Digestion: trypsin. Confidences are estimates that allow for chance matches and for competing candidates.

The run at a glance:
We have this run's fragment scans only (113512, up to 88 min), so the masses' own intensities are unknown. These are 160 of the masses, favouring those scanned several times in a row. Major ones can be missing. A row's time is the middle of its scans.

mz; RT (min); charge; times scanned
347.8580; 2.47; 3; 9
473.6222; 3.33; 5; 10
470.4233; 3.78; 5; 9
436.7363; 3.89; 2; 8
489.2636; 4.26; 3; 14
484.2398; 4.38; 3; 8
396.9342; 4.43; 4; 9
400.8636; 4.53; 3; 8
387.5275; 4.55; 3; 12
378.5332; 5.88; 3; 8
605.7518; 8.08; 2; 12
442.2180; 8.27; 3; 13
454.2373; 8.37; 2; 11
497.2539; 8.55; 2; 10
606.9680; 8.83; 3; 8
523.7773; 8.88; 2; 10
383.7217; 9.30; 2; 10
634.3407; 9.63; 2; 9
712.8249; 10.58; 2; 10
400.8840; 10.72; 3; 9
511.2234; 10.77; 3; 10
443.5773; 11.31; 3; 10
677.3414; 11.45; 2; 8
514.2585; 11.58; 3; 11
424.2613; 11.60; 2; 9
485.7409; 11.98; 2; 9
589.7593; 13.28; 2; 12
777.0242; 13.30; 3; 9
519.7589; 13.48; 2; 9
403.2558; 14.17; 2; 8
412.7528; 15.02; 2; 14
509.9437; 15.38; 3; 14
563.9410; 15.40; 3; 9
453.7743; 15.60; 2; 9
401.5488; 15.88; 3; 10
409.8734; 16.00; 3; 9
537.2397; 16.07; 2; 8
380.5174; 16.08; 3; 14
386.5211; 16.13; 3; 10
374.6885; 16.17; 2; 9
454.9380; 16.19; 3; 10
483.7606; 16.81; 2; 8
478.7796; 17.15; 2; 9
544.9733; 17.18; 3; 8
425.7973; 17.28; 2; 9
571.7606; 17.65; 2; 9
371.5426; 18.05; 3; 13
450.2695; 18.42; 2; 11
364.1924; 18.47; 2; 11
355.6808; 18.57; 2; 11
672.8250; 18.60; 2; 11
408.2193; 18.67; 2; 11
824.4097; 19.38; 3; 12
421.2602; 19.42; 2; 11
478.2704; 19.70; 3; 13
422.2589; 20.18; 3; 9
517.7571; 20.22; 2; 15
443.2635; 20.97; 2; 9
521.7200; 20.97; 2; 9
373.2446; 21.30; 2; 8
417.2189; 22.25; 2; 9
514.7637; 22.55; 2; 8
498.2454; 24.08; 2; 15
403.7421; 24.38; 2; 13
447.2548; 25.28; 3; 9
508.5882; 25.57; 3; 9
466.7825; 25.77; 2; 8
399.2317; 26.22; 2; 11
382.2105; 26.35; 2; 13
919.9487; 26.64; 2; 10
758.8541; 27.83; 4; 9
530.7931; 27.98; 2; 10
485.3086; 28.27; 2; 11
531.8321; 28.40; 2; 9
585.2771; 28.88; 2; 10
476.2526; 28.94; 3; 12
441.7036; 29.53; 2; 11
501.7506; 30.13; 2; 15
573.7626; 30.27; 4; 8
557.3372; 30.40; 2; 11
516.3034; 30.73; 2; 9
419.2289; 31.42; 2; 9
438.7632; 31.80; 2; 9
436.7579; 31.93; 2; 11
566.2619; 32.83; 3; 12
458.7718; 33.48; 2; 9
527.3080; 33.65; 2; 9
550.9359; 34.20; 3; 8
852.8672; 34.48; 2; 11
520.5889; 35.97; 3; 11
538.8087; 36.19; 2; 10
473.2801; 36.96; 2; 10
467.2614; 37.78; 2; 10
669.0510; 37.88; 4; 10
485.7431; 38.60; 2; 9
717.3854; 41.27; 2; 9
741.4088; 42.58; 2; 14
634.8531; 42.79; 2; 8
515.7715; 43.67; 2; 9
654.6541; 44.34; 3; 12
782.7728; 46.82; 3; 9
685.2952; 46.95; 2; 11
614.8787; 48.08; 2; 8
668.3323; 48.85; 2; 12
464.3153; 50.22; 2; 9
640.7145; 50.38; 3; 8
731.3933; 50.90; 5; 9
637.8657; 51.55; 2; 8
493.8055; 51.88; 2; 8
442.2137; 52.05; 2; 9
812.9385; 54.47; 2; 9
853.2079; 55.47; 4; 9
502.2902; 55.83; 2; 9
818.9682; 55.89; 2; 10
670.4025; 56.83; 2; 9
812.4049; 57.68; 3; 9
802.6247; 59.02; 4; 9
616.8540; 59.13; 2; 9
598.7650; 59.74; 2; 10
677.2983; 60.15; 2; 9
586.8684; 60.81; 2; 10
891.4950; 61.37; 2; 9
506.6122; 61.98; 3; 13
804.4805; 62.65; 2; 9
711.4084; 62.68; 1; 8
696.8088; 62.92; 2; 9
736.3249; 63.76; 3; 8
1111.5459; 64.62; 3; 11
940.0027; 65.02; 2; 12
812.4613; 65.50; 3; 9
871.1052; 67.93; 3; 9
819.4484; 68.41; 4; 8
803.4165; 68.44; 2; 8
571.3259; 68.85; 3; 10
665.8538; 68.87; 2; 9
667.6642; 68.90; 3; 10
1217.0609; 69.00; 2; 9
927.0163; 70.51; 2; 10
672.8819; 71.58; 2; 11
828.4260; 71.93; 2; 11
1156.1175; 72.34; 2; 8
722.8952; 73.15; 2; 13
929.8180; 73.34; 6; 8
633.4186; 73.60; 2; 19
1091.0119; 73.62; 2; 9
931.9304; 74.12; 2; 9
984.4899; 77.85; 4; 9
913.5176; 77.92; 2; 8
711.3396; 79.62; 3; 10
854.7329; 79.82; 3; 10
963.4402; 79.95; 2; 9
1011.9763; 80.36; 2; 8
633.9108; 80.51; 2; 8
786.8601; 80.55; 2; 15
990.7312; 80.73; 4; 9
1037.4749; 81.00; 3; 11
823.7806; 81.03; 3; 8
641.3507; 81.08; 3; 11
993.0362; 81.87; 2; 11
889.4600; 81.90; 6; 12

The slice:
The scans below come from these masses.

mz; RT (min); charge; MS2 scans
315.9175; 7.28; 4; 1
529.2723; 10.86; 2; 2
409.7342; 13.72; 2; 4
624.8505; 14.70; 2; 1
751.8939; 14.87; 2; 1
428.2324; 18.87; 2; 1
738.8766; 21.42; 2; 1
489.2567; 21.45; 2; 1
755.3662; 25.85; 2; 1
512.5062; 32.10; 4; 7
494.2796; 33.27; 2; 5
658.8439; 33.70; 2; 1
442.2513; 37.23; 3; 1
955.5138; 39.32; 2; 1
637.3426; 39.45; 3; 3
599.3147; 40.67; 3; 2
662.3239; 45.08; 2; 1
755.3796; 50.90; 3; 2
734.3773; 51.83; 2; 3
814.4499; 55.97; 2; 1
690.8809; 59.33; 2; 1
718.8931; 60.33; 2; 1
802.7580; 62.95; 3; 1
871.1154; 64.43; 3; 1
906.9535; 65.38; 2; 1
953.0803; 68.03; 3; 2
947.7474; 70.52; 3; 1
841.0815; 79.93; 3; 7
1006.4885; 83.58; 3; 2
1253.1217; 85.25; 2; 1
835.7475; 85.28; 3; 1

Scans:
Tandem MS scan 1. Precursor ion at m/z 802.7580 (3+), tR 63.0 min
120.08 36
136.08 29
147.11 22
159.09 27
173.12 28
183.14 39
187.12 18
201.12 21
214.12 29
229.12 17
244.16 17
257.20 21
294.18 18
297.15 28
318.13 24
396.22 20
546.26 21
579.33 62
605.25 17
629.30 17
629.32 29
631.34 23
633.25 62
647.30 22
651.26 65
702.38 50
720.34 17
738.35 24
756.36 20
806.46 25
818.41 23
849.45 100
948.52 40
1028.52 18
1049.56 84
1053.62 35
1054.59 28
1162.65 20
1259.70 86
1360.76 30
Fragment annotation: 147.11 = y1 +K; 631.34 = y5; 702.38 = y6 +A; 849.45 = y7 +F; 948.52 = y8 +V; 1049.56 = y9 +T; 1162.65 = y10 +I; 1259.70 = y11 +P; 1360.76 = y12 +T; 214.12 = b2 +VN; 818.41 = b8; 297.15 = b3-H2O; 396.22 = b4-H2O; 1028.52 = b10-H2O; 201.12 = TV internal; 546.26 = PGYVE internal; 647.30 = PGYVET internal; 120.08 = imm F; 136.08 = imm Y
Interpretation: VNTVSPGYVETPITVFANQELK (99%)

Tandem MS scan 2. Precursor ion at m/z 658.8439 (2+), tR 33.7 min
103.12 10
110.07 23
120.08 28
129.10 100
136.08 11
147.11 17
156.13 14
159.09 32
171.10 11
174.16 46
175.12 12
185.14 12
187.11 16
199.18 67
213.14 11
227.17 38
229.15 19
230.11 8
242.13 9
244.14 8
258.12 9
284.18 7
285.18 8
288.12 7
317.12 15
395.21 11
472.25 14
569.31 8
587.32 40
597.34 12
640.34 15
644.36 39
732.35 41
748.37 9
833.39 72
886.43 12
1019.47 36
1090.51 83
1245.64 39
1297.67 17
Fragment annotation: 175.12 = y1 +R; 732.35 = y6; 833.39 = y7 +T; 1019.47 = y8 +W; 1090.51 = y9 +A; 227.17 = b2 +LI; 199.18 = a2; 472.25 = IAWT internal; 159.09 = imm W
Interpretation: LIAWTSPQNMR (99%)

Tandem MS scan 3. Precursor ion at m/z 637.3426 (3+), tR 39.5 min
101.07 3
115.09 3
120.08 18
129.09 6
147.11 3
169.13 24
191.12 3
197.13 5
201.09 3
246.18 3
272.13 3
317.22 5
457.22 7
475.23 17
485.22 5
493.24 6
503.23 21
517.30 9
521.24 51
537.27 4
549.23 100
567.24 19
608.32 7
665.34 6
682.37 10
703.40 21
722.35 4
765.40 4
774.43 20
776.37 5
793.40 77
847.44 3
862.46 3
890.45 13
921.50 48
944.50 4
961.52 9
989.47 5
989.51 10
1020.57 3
Fragment annotation: 147.11 = y1 +K; 246.18 = y2 +V; 317.22 = y3 +A; 517.30 = y5 +AE; 703.40 = y7 +SV; 774.43 = y8 +A; 921.50 = y9 +F; 1020.57 = y10 +V; 608.32 = b6; 665.34 = b7 +G; 793.40 = b8 +Q; 890.45 = b9 +P; 989.51 = b10 +V; 776.37 = b8-NH3; 101.07 = a2; 765.40 = a8; 862.46 = a9; 961.52 = a10; 169.13 = PV-CO internal; 197.13 = PV internal; 272.13 = AEA internal; 120.08 = imm F
Interpretation: AGQTHLGQPVFASVAEAVK (99%)

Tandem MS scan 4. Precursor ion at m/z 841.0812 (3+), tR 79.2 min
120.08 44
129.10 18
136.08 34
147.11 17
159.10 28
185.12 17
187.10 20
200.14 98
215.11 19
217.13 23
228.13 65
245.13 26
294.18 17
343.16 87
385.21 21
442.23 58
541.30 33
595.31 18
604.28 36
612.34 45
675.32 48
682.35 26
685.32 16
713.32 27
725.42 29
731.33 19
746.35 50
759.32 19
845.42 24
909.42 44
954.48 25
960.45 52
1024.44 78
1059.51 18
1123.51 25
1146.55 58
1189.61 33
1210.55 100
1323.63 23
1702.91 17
Fragment annotation: 294.18 = y2 +FK; 604.28 = y4 +YM[+15.9949]; 675.32 = y5 +A; 746.35 = y6 +A; 909.42 = y7 +Y; 1024.44 = y8 +D; 1123.51 = y9 +V; 1210.55 = y10 +S; 1323.63 = y11 +I; 228.13 = b2 +NI; 343.16 = b3 +D; 442.23 = b4 +V; 541.30 = b5 +V; 612.34 = b6 +A; 725.42 = b7 +I; 954.48 = b9 +ND; 129.10 = y1-H2O; 682.35 = y6-CH4SO; 845.42 = y7-CH4SO; 960.45 = y8-CH4SO; 1059.51 = y9-CH4SO; 1146.55 = y10-CH4SO; 595.31 = b6-NH3; 200.14 = a2; 245.13 = PF internal; 385.21 = DVVA internal; 120.08 = imm F; 136.08 = imm Y
Interpretation: NIDVVAINDPFISVDYAAYM[+15.9949]FK (99%)

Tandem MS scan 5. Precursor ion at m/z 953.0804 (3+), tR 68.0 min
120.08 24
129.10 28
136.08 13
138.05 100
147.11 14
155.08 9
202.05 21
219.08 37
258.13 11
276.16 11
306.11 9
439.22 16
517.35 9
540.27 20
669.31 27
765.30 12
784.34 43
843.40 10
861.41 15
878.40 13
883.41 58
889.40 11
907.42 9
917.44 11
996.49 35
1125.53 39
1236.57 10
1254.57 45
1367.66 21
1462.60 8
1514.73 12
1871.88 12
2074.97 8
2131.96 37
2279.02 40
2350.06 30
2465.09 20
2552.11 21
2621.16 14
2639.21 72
Fragment annotation: 276.16 = y2 +EK; 439.22 = y3 +Y; 540.27 = y4 +T; 669.31 = y5 +E; 784.34 = y6 +D; 883.41 = y7 +V; 996.49 = y8 +I; 1125.53 = y9 +E; 1254.57 = y10 +E; 1367.66 = y11 +L; 1514.73 = y12 +F; 2131.96 = y18; 2279.02 = y19 +F; 2350.06 = y20 +A; 2465.09 = y21 +D; 2552.11 = y22 +S; 219.08 = b2 +AM[+15.9949]; 306.11 = b3 +S; 1236.57 = y10-H2O; 2621.16 = y23-H2O; 155.08 = b2-CH4SO; 120.08 = imm F; 136.08 = imm Y
Interpretation: AM[+15.9949]SSDAFGSDDKDFLEEIVDETYEK (99%)

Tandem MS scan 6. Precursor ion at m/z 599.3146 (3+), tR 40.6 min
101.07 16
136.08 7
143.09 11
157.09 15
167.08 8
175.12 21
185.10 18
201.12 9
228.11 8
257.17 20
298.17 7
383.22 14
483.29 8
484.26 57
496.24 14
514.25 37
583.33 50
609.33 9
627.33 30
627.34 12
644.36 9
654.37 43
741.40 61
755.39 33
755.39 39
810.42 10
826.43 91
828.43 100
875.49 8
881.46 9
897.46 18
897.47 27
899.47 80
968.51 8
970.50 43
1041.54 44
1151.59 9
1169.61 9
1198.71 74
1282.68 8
Fragment annotation: 383.22 = y3 +AHR; 484.26 = y4 +T; 583.33 = y5 +V; 654.37 = y6 +A; 741.40 = y7 +S; 828.43 = y8 +S; 899.47 = y9 +A; 970.50 = y10 +A; 1041.54 = y11 +A; 1169.61 = y12 +Q; 1282.68 = y13 +I; 298.17 = b3 +PSL; 514.25 = b5 +SE; 627.34 = b6 +I; 755.39 = b7 +Q; 826.43 = b8 +A; 897.47 = b9 +A; 968.51 = b10 +A; 810.42 = y8-H2O; 881.46 = y9-H2O; 1151.59 = y12-H2O; 167.08 = b2-H2O; 496.24 = b5-H2O; 609.33 = b6-H2O; 101.07 = imm Q
Interpretation: PSLSEIQAAASSAVTAHR (99%)

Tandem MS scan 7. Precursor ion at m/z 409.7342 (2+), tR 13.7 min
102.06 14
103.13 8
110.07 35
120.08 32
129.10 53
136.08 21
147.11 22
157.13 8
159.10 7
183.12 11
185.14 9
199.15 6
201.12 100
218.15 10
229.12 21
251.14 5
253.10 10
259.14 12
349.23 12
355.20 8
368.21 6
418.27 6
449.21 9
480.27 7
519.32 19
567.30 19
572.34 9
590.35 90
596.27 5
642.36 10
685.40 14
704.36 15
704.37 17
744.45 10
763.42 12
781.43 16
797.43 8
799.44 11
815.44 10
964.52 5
Fragment annotation: 147.11 = y1 +K; 218.15 = y2 +A; 418.27 = y4 +SI; 519.32 = y5 +T; 590.35 = y6 +A; 229.12 = b2 +DL; 129.10 = y1-H2O; 572.34 = y6-H2O; 201.12 = a2
Interpretation: DLATSIAK (99%)
Probably co-isolated: HDLTEAFLHSHPAR [z=4] - 567.30 = y5; 596.27 = b5; 704.36 = y6; 964.52 = y8

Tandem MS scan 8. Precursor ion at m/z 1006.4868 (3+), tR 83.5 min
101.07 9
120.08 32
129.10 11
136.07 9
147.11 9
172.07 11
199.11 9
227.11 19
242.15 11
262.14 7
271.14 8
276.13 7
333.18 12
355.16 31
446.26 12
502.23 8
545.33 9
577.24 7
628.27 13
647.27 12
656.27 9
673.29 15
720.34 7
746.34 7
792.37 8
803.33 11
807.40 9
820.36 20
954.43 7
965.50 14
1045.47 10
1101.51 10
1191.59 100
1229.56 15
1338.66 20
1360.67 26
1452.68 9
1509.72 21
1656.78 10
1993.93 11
Fragment annotation: 1360.67 = y12; 172.07 = b2 +GN; 271.14 = b3 +V; 954.43 = b9; 101.07 = imm Q; 120.08 = imm F; 136.07 = imm Y
Interpretation: GNVFANYSTGSILFGEPATNAQHSFFQL (60%); alternatively another sequence or form (40%)

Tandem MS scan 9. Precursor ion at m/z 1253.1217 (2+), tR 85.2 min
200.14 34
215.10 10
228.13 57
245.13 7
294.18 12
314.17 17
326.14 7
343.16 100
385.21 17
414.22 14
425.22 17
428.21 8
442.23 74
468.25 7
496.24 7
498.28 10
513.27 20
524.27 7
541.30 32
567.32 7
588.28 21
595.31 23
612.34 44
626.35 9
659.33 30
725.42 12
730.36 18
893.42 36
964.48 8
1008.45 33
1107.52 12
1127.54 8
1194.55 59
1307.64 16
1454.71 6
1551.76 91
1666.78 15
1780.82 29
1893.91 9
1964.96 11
Compared with scan 4, this peptide measures about 15.99 Da lighter. Shared peaks include scan 4's b2, b3, b4, b5, b6, b7 and y2. Shifted by that mass: that scan's y4 to 588.28, y5 to 659.33, y6 to 730.36, y7 to 893.42, y8 to 1008.45.
Fragment annotation: 294.18 = y2 +FK; 425.22 = y3 +M; 588.28 = y4 +Y; 659.33 = y5 +A; 730.36 = y6 +A; 893.42 = y7 +Y; 1008.45 = y8 +D; 1107.52 = y9 +V; 1194.55 = y10 +S; 1307.64 = y11 +I; 1454.71 = y12 +F; 1551.76 = y13 +P; 1666.78 = y14 +D; 1780.82 = y15 +N; 1893.91 = y16 +I; 1964.96 = y17 +A; 228.13 = b2 +NI; 343.16 = b3 +D; 442.23 = b4 +V; 541.30 = b5 +V; 612.34 = b6 +A; 725.42 = b7 +I; 326.14 = b3-NH3; 524.27 = b5-NH3; 595.31 = b6-NH3; 200.14 = a2; 215.10 = DV internal; 245.13 = PF internal; 314.17 = DVV internal; 385.21 = DVVA internal
Interpretation: NIDVVAINDPFISVDYAAYMFK (99%)

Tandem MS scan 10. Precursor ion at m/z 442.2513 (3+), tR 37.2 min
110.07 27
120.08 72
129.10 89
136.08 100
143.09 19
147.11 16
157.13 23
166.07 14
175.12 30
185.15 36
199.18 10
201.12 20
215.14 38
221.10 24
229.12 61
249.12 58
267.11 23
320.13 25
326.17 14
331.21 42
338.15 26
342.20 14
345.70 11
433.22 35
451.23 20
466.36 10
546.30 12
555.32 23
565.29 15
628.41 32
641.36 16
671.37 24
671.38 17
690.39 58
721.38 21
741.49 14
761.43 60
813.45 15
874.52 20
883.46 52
Fragment annotation: 175.12 = y1 +R; 331.21 = y3 +GV; 690.39 = y6 +YT[-18.0106]L; 345.70 = y6 2+; 761.43 = y7 +A; 874.52 = y8 +L; 267.11 = b2 +EH; 338.15 = b3 +A; 451.23 = b4 +L; 320.13 = b3-H2O; 433.22 = b4-H2O; 546.30 = b5-H2O; 110.07 = imm H; 136.08 = imm Y
Interpretation: EHALLAYT[-18.0106]LGVR (85%); alternatively another sequence or form (15%)

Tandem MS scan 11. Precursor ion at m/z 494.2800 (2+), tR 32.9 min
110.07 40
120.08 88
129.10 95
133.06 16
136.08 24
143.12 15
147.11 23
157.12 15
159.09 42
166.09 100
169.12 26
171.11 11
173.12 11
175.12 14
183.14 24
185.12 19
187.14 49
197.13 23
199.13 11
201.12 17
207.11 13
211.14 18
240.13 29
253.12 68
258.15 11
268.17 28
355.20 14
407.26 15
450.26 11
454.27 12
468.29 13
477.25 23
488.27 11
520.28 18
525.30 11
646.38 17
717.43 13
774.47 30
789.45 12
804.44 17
Fragment annotation: 166.09 = y1 +F; 253.12 = y2 +S; 520.28 = y5 +PVA; 258.15 = b2 +EK; 355.20 = b3 +P; 468.29 = b4 +L; 240.13 = b2-H2O; 450.26 = b4-H2O; 646.38 = b6-H2O; 717.43 = b7-H2O; 268.17 = PVA internal; 407.26 = PLPV internal; 120.08 = imm F
Interpretation: EKPLPVASF (99%)

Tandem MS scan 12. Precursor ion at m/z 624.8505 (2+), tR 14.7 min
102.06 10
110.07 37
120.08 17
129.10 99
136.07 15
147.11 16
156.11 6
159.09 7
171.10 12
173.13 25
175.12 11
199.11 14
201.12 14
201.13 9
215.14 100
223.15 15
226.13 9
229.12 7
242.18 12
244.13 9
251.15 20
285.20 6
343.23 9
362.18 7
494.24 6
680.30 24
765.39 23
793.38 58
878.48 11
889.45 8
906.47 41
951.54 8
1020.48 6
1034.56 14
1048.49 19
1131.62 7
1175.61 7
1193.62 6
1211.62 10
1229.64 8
Fragment annotation: 215.14 = y2 +PV; 343.23 = y3 +K; 251.15 = b2 +HL; 494.24 = b4 +EN; 680.30 = b6 +EG; 793.38 = b7 +I; 906.47 = b8 +I; 1034.56 = b9 +K; 1131.62 = b10 +P; 362.18 = b3-H2O; 889.45 = b8-NH3; 765.39 = a7; 878.48 = a8; 102.06 = imm E; 110.07 = imm H
Interpretation: HLENEGIIKPV (99%)

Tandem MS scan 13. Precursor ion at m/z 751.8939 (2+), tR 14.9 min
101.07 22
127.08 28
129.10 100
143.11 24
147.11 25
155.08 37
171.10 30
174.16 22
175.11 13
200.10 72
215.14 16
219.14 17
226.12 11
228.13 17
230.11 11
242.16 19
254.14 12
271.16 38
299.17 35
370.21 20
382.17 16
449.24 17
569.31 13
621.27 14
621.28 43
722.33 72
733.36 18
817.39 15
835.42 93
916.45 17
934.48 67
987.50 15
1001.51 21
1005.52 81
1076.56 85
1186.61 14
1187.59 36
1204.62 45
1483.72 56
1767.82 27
Fragment annotation: 449.24 = y4; 621.28 = y6 +GD; 722.33 = y7 +T; 835.42 = y8 +L; 934.48 = y9 +V; 1005.52 = y10 +A; 1076.56 = y11 +A; 1204.62 = y12 +Q; 200.10 = b3 +GAA; 299.17 = b4 +V; 569.31 = b7 +QAA; 1186.61 = y12-H2O; 1187.59 = y12-NH3; 215.14 = LT internal; 228.13 = VQ internal; 370.21 = AAVQ internal
Interpretation: GAAVQAAVLTGDQSSK (99%)

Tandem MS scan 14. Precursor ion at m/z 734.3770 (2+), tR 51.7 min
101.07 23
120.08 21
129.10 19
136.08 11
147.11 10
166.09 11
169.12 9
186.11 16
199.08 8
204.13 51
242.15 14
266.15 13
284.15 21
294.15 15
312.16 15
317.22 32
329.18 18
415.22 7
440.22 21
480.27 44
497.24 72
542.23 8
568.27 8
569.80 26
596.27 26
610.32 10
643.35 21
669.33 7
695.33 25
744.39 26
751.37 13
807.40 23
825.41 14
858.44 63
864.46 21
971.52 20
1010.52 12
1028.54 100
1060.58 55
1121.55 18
Fragment annotation: 147.11 = y1 +K; 204.13 = y2 +G; 317.22 = y3 +L; 643.35 = y5 +YY; 744.39 = y6 +T; 858.44 = y7 +N; 971.52 = y8 +L; 1028.54 = y9 +G; 312.16 = b3 +[-17.0265]-QSI; 440.22 = b4 +Q; 497.24 = b5 +G; 610.32 = b6 +L; 825.41 = b8 +NT; 569.80 = y10-H2O 2+; 294.15 = b3-H2O; 807.40 = b8-H2O; 242.15 = IQ internal; 329.18 = SIQ internal; 542.23 = NTYY internal; 101.07 = imm Q; 136.08 = imm Y
Interpretation: [-17.0265]-QSIQGLNTYYLGK (99%)

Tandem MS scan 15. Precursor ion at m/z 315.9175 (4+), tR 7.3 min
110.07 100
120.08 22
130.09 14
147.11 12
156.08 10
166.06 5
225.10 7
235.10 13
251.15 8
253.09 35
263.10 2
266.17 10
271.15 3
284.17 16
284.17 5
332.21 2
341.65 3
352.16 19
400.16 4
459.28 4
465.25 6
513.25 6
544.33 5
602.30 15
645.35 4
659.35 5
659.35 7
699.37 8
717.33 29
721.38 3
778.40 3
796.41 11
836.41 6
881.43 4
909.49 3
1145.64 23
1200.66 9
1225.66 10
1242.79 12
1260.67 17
Fragment annotation: 147.11 = y1 +K; 284.17 = y2 +H; 544.33 = y4 +FI; 659.35 = y5 +D; 796.41 = y6 +H; 909.49 = y7 +I; 1145.64 = y9 +HV; 253.09 = b2 +DH; 352.16 = b3 +V; 465.25 = b4 +I; 602.30 = b5 +H; 717.33 = b6 +D; 130.09 = y1-NH3; 778.40 = y6-H2O; 225.10 = a2; 251.15 = IH internal; 263.10 = DF internal; 400.16 = HDF internal; 513.25 = IHDF internal; 110.07 = imm H; 120.08 = imm F
Interpretation: DHVIHDFIHK (99%)

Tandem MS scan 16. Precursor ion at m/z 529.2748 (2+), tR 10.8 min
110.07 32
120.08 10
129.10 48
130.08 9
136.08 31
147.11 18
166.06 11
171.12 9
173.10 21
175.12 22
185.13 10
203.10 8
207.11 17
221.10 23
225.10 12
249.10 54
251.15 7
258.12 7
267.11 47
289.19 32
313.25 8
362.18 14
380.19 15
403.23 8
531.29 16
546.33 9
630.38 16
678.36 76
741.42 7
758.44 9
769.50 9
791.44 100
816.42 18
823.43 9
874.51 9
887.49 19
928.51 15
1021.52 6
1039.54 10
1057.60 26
Fragment annotation: 175.12 = y1 +R; 403.23 = y3 +VE; 531.29 = y4 +Q; 678.36 = y5 +F; 791.44 = y6 +L; 928.51 = y7 +H; 267.11 = b2 +EH; 380.19 = b3 +L; 249.10 = b2-H2O; 362.18 = b3-H2O; 110.07 = imm H; 120.08 = imm F
Interpretation: EHLFQVER (99%)

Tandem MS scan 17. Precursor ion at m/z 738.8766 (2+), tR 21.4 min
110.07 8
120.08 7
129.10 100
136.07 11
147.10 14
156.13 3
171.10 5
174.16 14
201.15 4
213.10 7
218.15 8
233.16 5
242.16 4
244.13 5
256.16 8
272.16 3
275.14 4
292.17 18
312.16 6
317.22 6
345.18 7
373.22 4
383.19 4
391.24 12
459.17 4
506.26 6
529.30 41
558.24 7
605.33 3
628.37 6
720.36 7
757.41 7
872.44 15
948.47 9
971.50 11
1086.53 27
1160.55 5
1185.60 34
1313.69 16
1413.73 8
Fragment annotation: 218.15 = y2 +AK; 317.22 = y3 +V; 529.30 = y5 +PD; 628.37 = y6 +V; 757.41 = y7 +E; 872.44 = y8 +D; 971.50 = y9 +V; 1086.53 = y10 +D; 1185.60 = y11 +V; 1313.69 = y12 +K; 292.17 = b2 +YK; 391.24 = b3 +V; 506.26 = b4 +D; 605.33 = b5 +V; 720.36 = b6 +D; 948.47 = b8 +EV; 1160.55 = b10 +PD; 129.10 = y1-H2O; 275.14 = b2-NH3; 312.16 = VPD internal; 383.19 = PDVA internal; 459.17 = DVDE internal; 136.07 = imm Y
Interpretation: YKVDVDEVPDVAK (90%)

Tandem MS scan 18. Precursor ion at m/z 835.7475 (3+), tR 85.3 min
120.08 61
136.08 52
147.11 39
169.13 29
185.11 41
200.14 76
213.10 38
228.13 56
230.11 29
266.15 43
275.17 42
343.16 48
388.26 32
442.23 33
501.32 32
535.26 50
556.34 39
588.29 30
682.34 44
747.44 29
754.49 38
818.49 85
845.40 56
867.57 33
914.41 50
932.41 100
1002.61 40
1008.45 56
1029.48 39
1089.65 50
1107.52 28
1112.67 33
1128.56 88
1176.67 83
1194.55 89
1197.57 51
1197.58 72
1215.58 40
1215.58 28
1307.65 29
The same neutral mass as scan 9, at another charge and at about the same time. The peaks in common include scan 9's b3, b4, y4, y8, y9, y10 and y11.
Fragment annotation: 147.11 = y1 +K; 588.29 = y4 +YMF; 1008.45 = y8; 1107.52 = y9 +V; 1194.55 = y10 +S; 1307.65 = y11 +I; 343.16 = b3 +NID; 442.23 = b4 +V; 200.14 = a2; 120.08 = imm F; 136.08 = imm Y
Interpretation: NIDVVAINDPFISVDYAAYMFK (90%)

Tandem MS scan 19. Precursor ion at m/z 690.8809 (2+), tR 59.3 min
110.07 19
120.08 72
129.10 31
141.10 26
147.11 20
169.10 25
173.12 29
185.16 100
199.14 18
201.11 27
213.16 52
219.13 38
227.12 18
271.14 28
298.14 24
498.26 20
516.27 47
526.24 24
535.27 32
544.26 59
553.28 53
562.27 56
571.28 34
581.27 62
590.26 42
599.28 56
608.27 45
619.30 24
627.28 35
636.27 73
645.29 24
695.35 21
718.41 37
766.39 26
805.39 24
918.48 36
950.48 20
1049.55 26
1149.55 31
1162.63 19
Fragment annotation: 219.13 = y2 +SL; 169.10 = b2 +AP; 298.14 = b3 +E; 766.39 = b7; 950.48 = b9 +PS; 1049.55 = b10 +V; 1162.63 = b11 +L; 516.27 = b10-H2O 2+; 141.10 = a2; 110.07 = imm H; 120.08 = imm F
Interpretation: APEALFHPSVLSL (99%)

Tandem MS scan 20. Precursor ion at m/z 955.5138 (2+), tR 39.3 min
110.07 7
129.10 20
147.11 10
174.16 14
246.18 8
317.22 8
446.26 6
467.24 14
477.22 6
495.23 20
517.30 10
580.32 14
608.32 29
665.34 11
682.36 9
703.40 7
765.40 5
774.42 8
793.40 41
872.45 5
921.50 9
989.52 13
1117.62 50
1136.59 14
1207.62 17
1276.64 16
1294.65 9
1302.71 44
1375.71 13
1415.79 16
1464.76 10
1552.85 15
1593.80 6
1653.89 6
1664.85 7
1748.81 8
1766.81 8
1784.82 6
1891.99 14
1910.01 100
Same neutral mass as scan 3, at another charge and at about the same time. Shared peaks include scan 3's b8, b10, y1, y2, y3, y5, y7 and y9.
Fragment annotation: 147.11 = y1 +K; 246.18 = y2 +V; 317.22 = y3 +A; 446.26 = y4 +E; 517.30 = y5 +A; 703.40 = y7 +SV; 921.50 = y9 +FA; 1117.62 = y11 +PV; 1302.71 = y13 +GQ; 1415.79 = y14 +L; 1552.85 = y15 +H; 1653.89 = y16 +T; 495.23 = b5; 608.32 = b6 +L; 665.34 = b7 +G; 793.40 = b8 +Q; 989.52 = b10 +PV; 1136.59 = b11 +F; 1207.62 = b12 +A; 1294.65 = b13 +S; 1464.76 = b15 +VA; 1593.80 = b16 +E; 1664.85 = b17 +A; 477.22 = b5-H2O; 1276.64 = b13-H2O; 1375.71 = b14-H2O; 467.24 = a5; 580.32 = a6; 765.40 = a8; 1910.01 = prec; 110.07 = imm H
Interpretation: AGQTHLGQPVFASVAEAVK (99%)

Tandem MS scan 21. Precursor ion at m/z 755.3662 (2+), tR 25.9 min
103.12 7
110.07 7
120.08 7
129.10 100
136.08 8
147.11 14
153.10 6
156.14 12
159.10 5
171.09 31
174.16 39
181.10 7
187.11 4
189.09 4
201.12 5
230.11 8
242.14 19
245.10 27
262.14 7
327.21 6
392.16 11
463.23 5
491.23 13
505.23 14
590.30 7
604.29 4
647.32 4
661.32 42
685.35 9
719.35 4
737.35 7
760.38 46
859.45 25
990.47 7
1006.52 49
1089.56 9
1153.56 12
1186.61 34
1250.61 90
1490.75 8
Fragment annotation: 262.14 = y2 +DK; 505.23 = y4 +NE; 604.29 = y5 +V; 661.32 = y6 +G; 760.38 = y7 +V; 859.45 = y8 +V; 1006.52 = y9 +F; 1153.56 = y10 +M[+15.9949]; 1250.61 = y11 +P; 189.09 = b2 +ST; 129.10 = y1-H2O; 1089.56 = y10-CH4SO; 1186.61 = y11-CH4SO; 245.10 = PM[+15.9949] internal; 392.16 = PM[+15.9949]F internal; 491.23 = PM[+15.9949]FV internal; 590.30 = PM[+15.9949]FVV internal; 647.32 = PM[+15.9949]FVVG internal; 120.08 = imm F
Interpretation: STAPM[+15.9949]FVVGVNEDK (99%)

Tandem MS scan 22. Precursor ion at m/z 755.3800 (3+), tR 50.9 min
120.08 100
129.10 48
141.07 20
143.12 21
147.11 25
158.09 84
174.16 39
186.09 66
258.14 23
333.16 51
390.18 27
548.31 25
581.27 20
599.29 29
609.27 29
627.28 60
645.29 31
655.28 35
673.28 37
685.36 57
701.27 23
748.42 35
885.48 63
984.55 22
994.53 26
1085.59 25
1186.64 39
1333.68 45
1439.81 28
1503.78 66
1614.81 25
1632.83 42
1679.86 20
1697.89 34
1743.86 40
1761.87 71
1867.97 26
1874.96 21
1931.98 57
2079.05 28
Fragment annotation: 147.11 = y1 +K; 548.31 = y5; 748.42 = y7 +SI; 885.48 = y8 +H; 984.55 = y9 +V; 1085.59 = y10 +T; 1186.64 = y11 +T; 1333.68 = y12 +M[+15.9949]; 1503.78 = y14 +GL; 1632.83 = y15 +E; 1761.87 = y16 +E; 1874.96 = y17 +I; 1931.98 = y18 +G; 2079.05 = y19 +F; 186.09 = b2 +NA; 333.16 = b3 +F; 390.18 = b4 +G; 1614.81 = y15-H2O; 1743.86 = y16-H2O; 1867.97 = y18-CH4SO; 158.09 = a2; 120.08 = imm F
Interpretation: NAFGIEEGLM[+15.9949]TTVHSITATQK (99%)

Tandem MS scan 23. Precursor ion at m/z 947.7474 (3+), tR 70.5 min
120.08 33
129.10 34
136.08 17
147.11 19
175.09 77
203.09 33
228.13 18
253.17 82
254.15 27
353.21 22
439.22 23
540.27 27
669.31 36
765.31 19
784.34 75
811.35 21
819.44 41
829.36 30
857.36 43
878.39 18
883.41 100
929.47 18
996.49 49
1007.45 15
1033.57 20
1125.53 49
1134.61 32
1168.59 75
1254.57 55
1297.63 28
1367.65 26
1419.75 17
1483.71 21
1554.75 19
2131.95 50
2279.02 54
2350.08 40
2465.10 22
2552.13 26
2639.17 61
Compared with scan 5, the neutral mass is about 16.00 Da lighter. Shared peaks include scan 5's y9, y10, y11, y18, y19, y20, y21 and y22. Moved by the same mass: scan 5's b2 to 203.09.
Fragment annotation: 439.22 = y3 +YEK; 540.27 = y4 +T; 669.31 = y5 +E; 784.34 = y6 +D; 883.41 = y7 +V; 996.49 = y8 +I; 1125.53 = y9 +E; 1254.57 = y10 +E; 1367.65 = y11 +L; 2131.95 = y18; 2279.02 = y19 +F; 2350.08 = y20 +A; 2465.10 = y21 +D; 2552.13 = y22 +S; 2639.17 = y23 +S; 203.09 = b2 +AM; 175.09 = a2; 120.08 = imm F; 136.08 = imm Y
Interpretation: AMSSDAFGSDDKDFLEEIVDETYEK (99%)
Probably co-isolated: GLGIAWEPLTFEEYAAK [z=2] - 228.13 = b3; 1168.59 = y10; 1297.63 = y11; 1483.71 = y12; 1554.75 = y13

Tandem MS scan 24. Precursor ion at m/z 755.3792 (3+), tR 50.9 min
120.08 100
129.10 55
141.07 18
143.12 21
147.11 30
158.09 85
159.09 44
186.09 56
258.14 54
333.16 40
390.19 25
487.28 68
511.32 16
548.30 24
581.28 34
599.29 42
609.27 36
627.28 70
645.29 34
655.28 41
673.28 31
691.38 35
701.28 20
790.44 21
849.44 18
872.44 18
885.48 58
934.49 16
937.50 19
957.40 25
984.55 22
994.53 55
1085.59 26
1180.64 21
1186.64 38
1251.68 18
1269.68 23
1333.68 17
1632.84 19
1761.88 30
Same precursor as scan 22 and at about the same time. The peaks in common include scan 22's y5, y8, y9, y10, y11, y12, y15 and y16.
Fragment annotation: 548.30 = y5; 885.48 = y8 +HSI; 984.55 = y9 +V; 1085.59 = y10 +T; 1186.64 = y11 +T; 1333.68 = y12 +M[+15.9949]; 1632.84 = y15 +EGL; 1761.88 = y16 +E; 186.09 = b2 +NA; 333.16 = b3 +F; 258.14 = y2-NH3; 1269.68 = y12-CH4SO; 872.44 = y16-H2O 2+; 158.09 = a2; 120.08 = imm F
Interpretation: NAFGIEEGLM[+15.9949]TTVHSITATQK (99%)

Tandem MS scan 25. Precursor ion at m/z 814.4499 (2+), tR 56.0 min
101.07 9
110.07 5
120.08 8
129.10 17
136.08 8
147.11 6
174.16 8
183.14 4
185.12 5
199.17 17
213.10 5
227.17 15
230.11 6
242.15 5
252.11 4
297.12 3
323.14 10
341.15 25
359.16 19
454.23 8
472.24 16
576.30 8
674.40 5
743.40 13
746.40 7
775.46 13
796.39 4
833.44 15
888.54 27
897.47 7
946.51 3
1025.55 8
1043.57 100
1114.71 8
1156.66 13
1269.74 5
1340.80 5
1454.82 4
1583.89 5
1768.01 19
Fragment annotation: 576.30 = y5; 746.40 = y7 +GL; 833.44 = y8 +S; 946.51 = y9 +I; 1043.57 = y10 +P; 1156.66 = y11 +L; 1269.74 = y12 +L; 359.16 = b3 +ETQ; 472.24 = b4 +L; 1025.55 = y10-H2O; 341.15 = b3-H2O; 454.23 = b4-H2O; 230.11 = TQ internal; 242.15 = QL internal; 101.07 = imm Q
Interpretation: ETQLLPISGLSLNDK (99%)

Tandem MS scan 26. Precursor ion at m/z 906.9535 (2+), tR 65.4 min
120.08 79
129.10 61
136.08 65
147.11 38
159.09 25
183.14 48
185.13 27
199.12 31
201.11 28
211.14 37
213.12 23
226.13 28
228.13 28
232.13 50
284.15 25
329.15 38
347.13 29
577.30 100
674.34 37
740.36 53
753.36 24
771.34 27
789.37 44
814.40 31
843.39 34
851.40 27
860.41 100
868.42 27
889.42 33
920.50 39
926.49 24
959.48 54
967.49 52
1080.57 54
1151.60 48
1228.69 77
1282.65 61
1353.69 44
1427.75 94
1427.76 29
Fragment annotation: 577.30 = y5; 740.36 = y6 +Y; 868.42 = y7 +Q; 967.49 = y8 +V; 1080.57 = y9 +L; 1151.60 = y10 +A; 1282.65 = y11 +M; 1353.69 = y12 +A; 347.13 = b3 +MTN; 851.40 = y7-NH3; 120.08 = imm F; 136.08 = imm Y
Interpretation: MTNLAMALVQYPDFAK (99%)

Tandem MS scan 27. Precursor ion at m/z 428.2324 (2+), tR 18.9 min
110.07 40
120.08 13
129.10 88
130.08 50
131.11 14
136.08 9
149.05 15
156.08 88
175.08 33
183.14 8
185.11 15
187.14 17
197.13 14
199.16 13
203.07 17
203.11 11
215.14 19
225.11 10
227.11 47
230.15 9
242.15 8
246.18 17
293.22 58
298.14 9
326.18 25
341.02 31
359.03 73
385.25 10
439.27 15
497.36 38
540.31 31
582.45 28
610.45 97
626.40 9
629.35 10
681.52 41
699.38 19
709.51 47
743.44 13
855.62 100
Fragment annotation: 156.08 = y1 +H; 227.11 = y2 +A; 326.18 = y3 +V; 439.27 = y4 +I; 540.31 = y5 +T; 203.07 = b2 +DS; 629.35 = b6; 298.14 = b3-H2O; 110.07 = imm H
Interpretation: DSLTIVAH (99%)

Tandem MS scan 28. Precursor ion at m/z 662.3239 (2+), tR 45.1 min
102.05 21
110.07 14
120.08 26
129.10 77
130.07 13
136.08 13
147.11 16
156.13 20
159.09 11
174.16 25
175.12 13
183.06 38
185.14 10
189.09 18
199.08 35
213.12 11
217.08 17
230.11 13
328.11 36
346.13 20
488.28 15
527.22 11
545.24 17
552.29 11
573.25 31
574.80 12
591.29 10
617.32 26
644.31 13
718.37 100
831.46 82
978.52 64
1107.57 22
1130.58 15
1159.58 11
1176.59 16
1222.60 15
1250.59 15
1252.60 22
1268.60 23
Fragment annotation: 175.12 = y1 +R; 488.28 = y4 +ELA; 617.32 = y5 +E; 718.37 = y6 +T; 831.46 = y7 +L; 978.52 = y8 +F; 1107.57 = y9 +E; 217.08 = b2 +DT; 346.13 = b3 +E; 328.11 = b3-H2O; 189.09 = a2; 102.05 = imm E; 120.08 = imm F
Interpretation: DTEFLTEELAR (99%)

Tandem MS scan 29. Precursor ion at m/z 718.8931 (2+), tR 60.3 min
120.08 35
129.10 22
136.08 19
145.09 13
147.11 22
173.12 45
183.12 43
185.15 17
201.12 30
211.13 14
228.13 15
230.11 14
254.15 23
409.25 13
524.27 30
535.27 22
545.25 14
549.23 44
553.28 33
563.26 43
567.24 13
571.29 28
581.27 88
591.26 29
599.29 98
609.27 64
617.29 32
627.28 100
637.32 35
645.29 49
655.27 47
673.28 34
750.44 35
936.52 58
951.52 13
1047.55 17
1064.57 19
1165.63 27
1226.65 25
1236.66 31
Fragment annotation: 147.11 = y1 +K; 409.25 = y3 +YV; 524.27 = y4 +D; 750.44 = y6 +LI; 936.52 = y7 +W; 1064.57 = y8 +Q; 1165.63 = y9 +T; 1236.66 = y10 +A; 201.12 = b2 +VT; 1047.55 = y8-NH3; 254.15 = b3-H2O; 136.08 = imm Y
Interpretation: VTATQWLIDYVK (99%)

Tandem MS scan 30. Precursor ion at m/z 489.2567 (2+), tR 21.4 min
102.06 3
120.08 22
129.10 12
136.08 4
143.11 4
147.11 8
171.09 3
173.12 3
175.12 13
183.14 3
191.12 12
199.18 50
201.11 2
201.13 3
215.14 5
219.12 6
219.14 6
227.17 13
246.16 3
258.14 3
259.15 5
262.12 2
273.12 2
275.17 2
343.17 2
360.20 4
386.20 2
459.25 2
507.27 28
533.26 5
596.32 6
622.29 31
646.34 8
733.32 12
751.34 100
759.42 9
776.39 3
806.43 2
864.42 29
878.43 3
Fragment annotation: 175.12 = y1 +R; 360.20 = y3 +NA; 507.27 = y4 +F; 622.29 = y5 +D; 751.34 = y6 +E; 864.42 = y7 +L; 343.17 = y3-NH3; 733.32 = y6-H2O; 199.18 = a2; 262.12 = FN internal; 102.06 = imm E; 120.08 = imm F
Interpretation: LLEDFNAR (99%)

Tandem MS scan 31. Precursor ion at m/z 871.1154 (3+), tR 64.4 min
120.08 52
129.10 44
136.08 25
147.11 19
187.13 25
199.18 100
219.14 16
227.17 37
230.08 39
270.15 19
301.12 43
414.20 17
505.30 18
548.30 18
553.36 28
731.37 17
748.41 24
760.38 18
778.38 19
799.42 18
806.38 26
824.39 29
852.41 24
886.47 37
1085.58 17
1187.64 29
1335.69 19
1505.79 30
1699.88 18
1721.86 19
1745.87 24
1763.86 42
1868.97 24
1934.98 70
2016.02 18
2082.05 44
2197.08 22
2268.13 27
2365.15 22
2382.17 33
Fragment annotation: 147.11 = y1 +K; 886.47 = y16 2+; 1868.97 = y17 +P; 129.10 = y1-H2O
Interpretation: SQSRQRPPLERTKPSEDSLSGQK (35%); alternatively GVNWAAFHPTMPLIVSGADDRQVK picked at isotope +2 (5%); alternatively another sequence or form (60%)

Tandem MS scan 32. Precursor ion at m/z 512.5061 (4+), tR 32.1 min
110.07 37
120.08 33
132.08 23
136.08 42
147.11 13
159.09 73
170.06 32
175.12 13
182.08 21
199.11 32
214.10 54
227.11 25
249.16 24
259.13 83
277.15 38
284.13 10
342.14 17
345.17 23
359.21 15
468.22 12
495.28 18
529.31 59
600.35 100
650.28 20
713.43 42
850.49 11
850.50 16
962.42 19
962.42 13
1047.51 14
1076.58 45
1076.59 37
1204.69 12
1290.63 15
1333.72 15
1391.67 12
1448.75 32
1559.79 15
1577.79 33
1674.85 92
Fragment annotation: 175.12 = y1 +R; 359.21 = y3 +SP; 529.31 = y5 +GI; 600.35 = y6 +A; 713.43 = y7 +L; 850.49 = y8 +H; 1076.58 = y10 +PE; 1204.69 = y11 +K; 1333.72 = y12 +E; 1448.75 = y13 +D; 1577.79 = y14 +E; 1674.85 = y15 +P; 1559.79 = y14-H2O; 345.17 = a2; 110.07 = imm H; 159.09 = imm W
Interpretation: WWPEDEKPEHLAGISPR (99%)

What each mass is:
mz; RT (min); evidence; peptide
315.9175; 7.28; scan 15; DHVIHDFIHK
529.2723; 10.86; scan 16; EHLFQVER
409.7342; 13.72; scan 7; DLATSIAK
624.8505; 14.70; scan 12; HLENEGIIKPV
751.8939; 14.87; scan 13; GAAVQAAVLTGDQSSK
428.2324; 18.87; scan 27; DSLTIVAH
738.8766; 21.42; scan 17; YKVDVDEVPDVAK
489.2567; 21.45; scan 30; LLEDFNAR
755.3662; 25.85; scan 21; STAPM[+15.9949]FVVGVNEDK
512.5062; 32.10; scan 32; WWPEDEKPEHLAGISPR
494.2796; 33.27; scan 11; EKPLPVASF
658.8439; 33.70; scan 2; LIAWTSPQNMR
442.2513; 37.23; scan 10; EHALLAYT[-18.0106]LGVR
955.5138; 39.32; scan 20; AGQTHLGQPVFASVAEAVK
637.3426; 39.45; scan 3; AGQTHLGQPVFASVAEAVK
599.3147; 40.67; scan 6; PSLSEIQAAASSAVTAHR
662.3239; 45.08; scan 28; DTEFLTEELAR
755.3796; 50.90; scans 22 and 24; NAFGIEEGLM[+15.9949]TTVHSITATQK
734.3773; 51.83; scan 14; [-17.0265]-QSIQGLNTYYLGK
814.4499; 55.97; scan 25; ETQLLPISGLSLNDK
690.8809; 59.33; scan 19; APEALFHPSVLSL
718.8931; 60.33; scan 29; VTATQWLIDYVK
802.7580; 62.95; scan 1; VNTVSPGYVETPITVFANQELK
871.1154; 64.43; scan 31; SQSRQRPPLERTKPSEDSLSGQK (only a guess)
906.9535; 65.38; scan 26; MTNLAMALVQYPDFAK
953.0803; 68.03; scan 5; AM[+15.9949]SSDAFGSDDKDFLEEIVDETYEK
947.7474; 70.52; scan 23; AMSSDAFGSDDKDFLEEIVDETYEK
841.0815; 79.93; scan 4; NIDVVAINDPFISVDYAAYM[+15.9949]FK
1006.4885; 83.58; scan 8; GNVFANYSTGSILFGEPATNAQHSFFQL (uncertain)
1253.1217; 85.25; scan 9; NIDVVAINDPFISVDYAAYMFK
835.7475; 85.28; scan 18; NIDVVAINDPFISVDYAAYMFK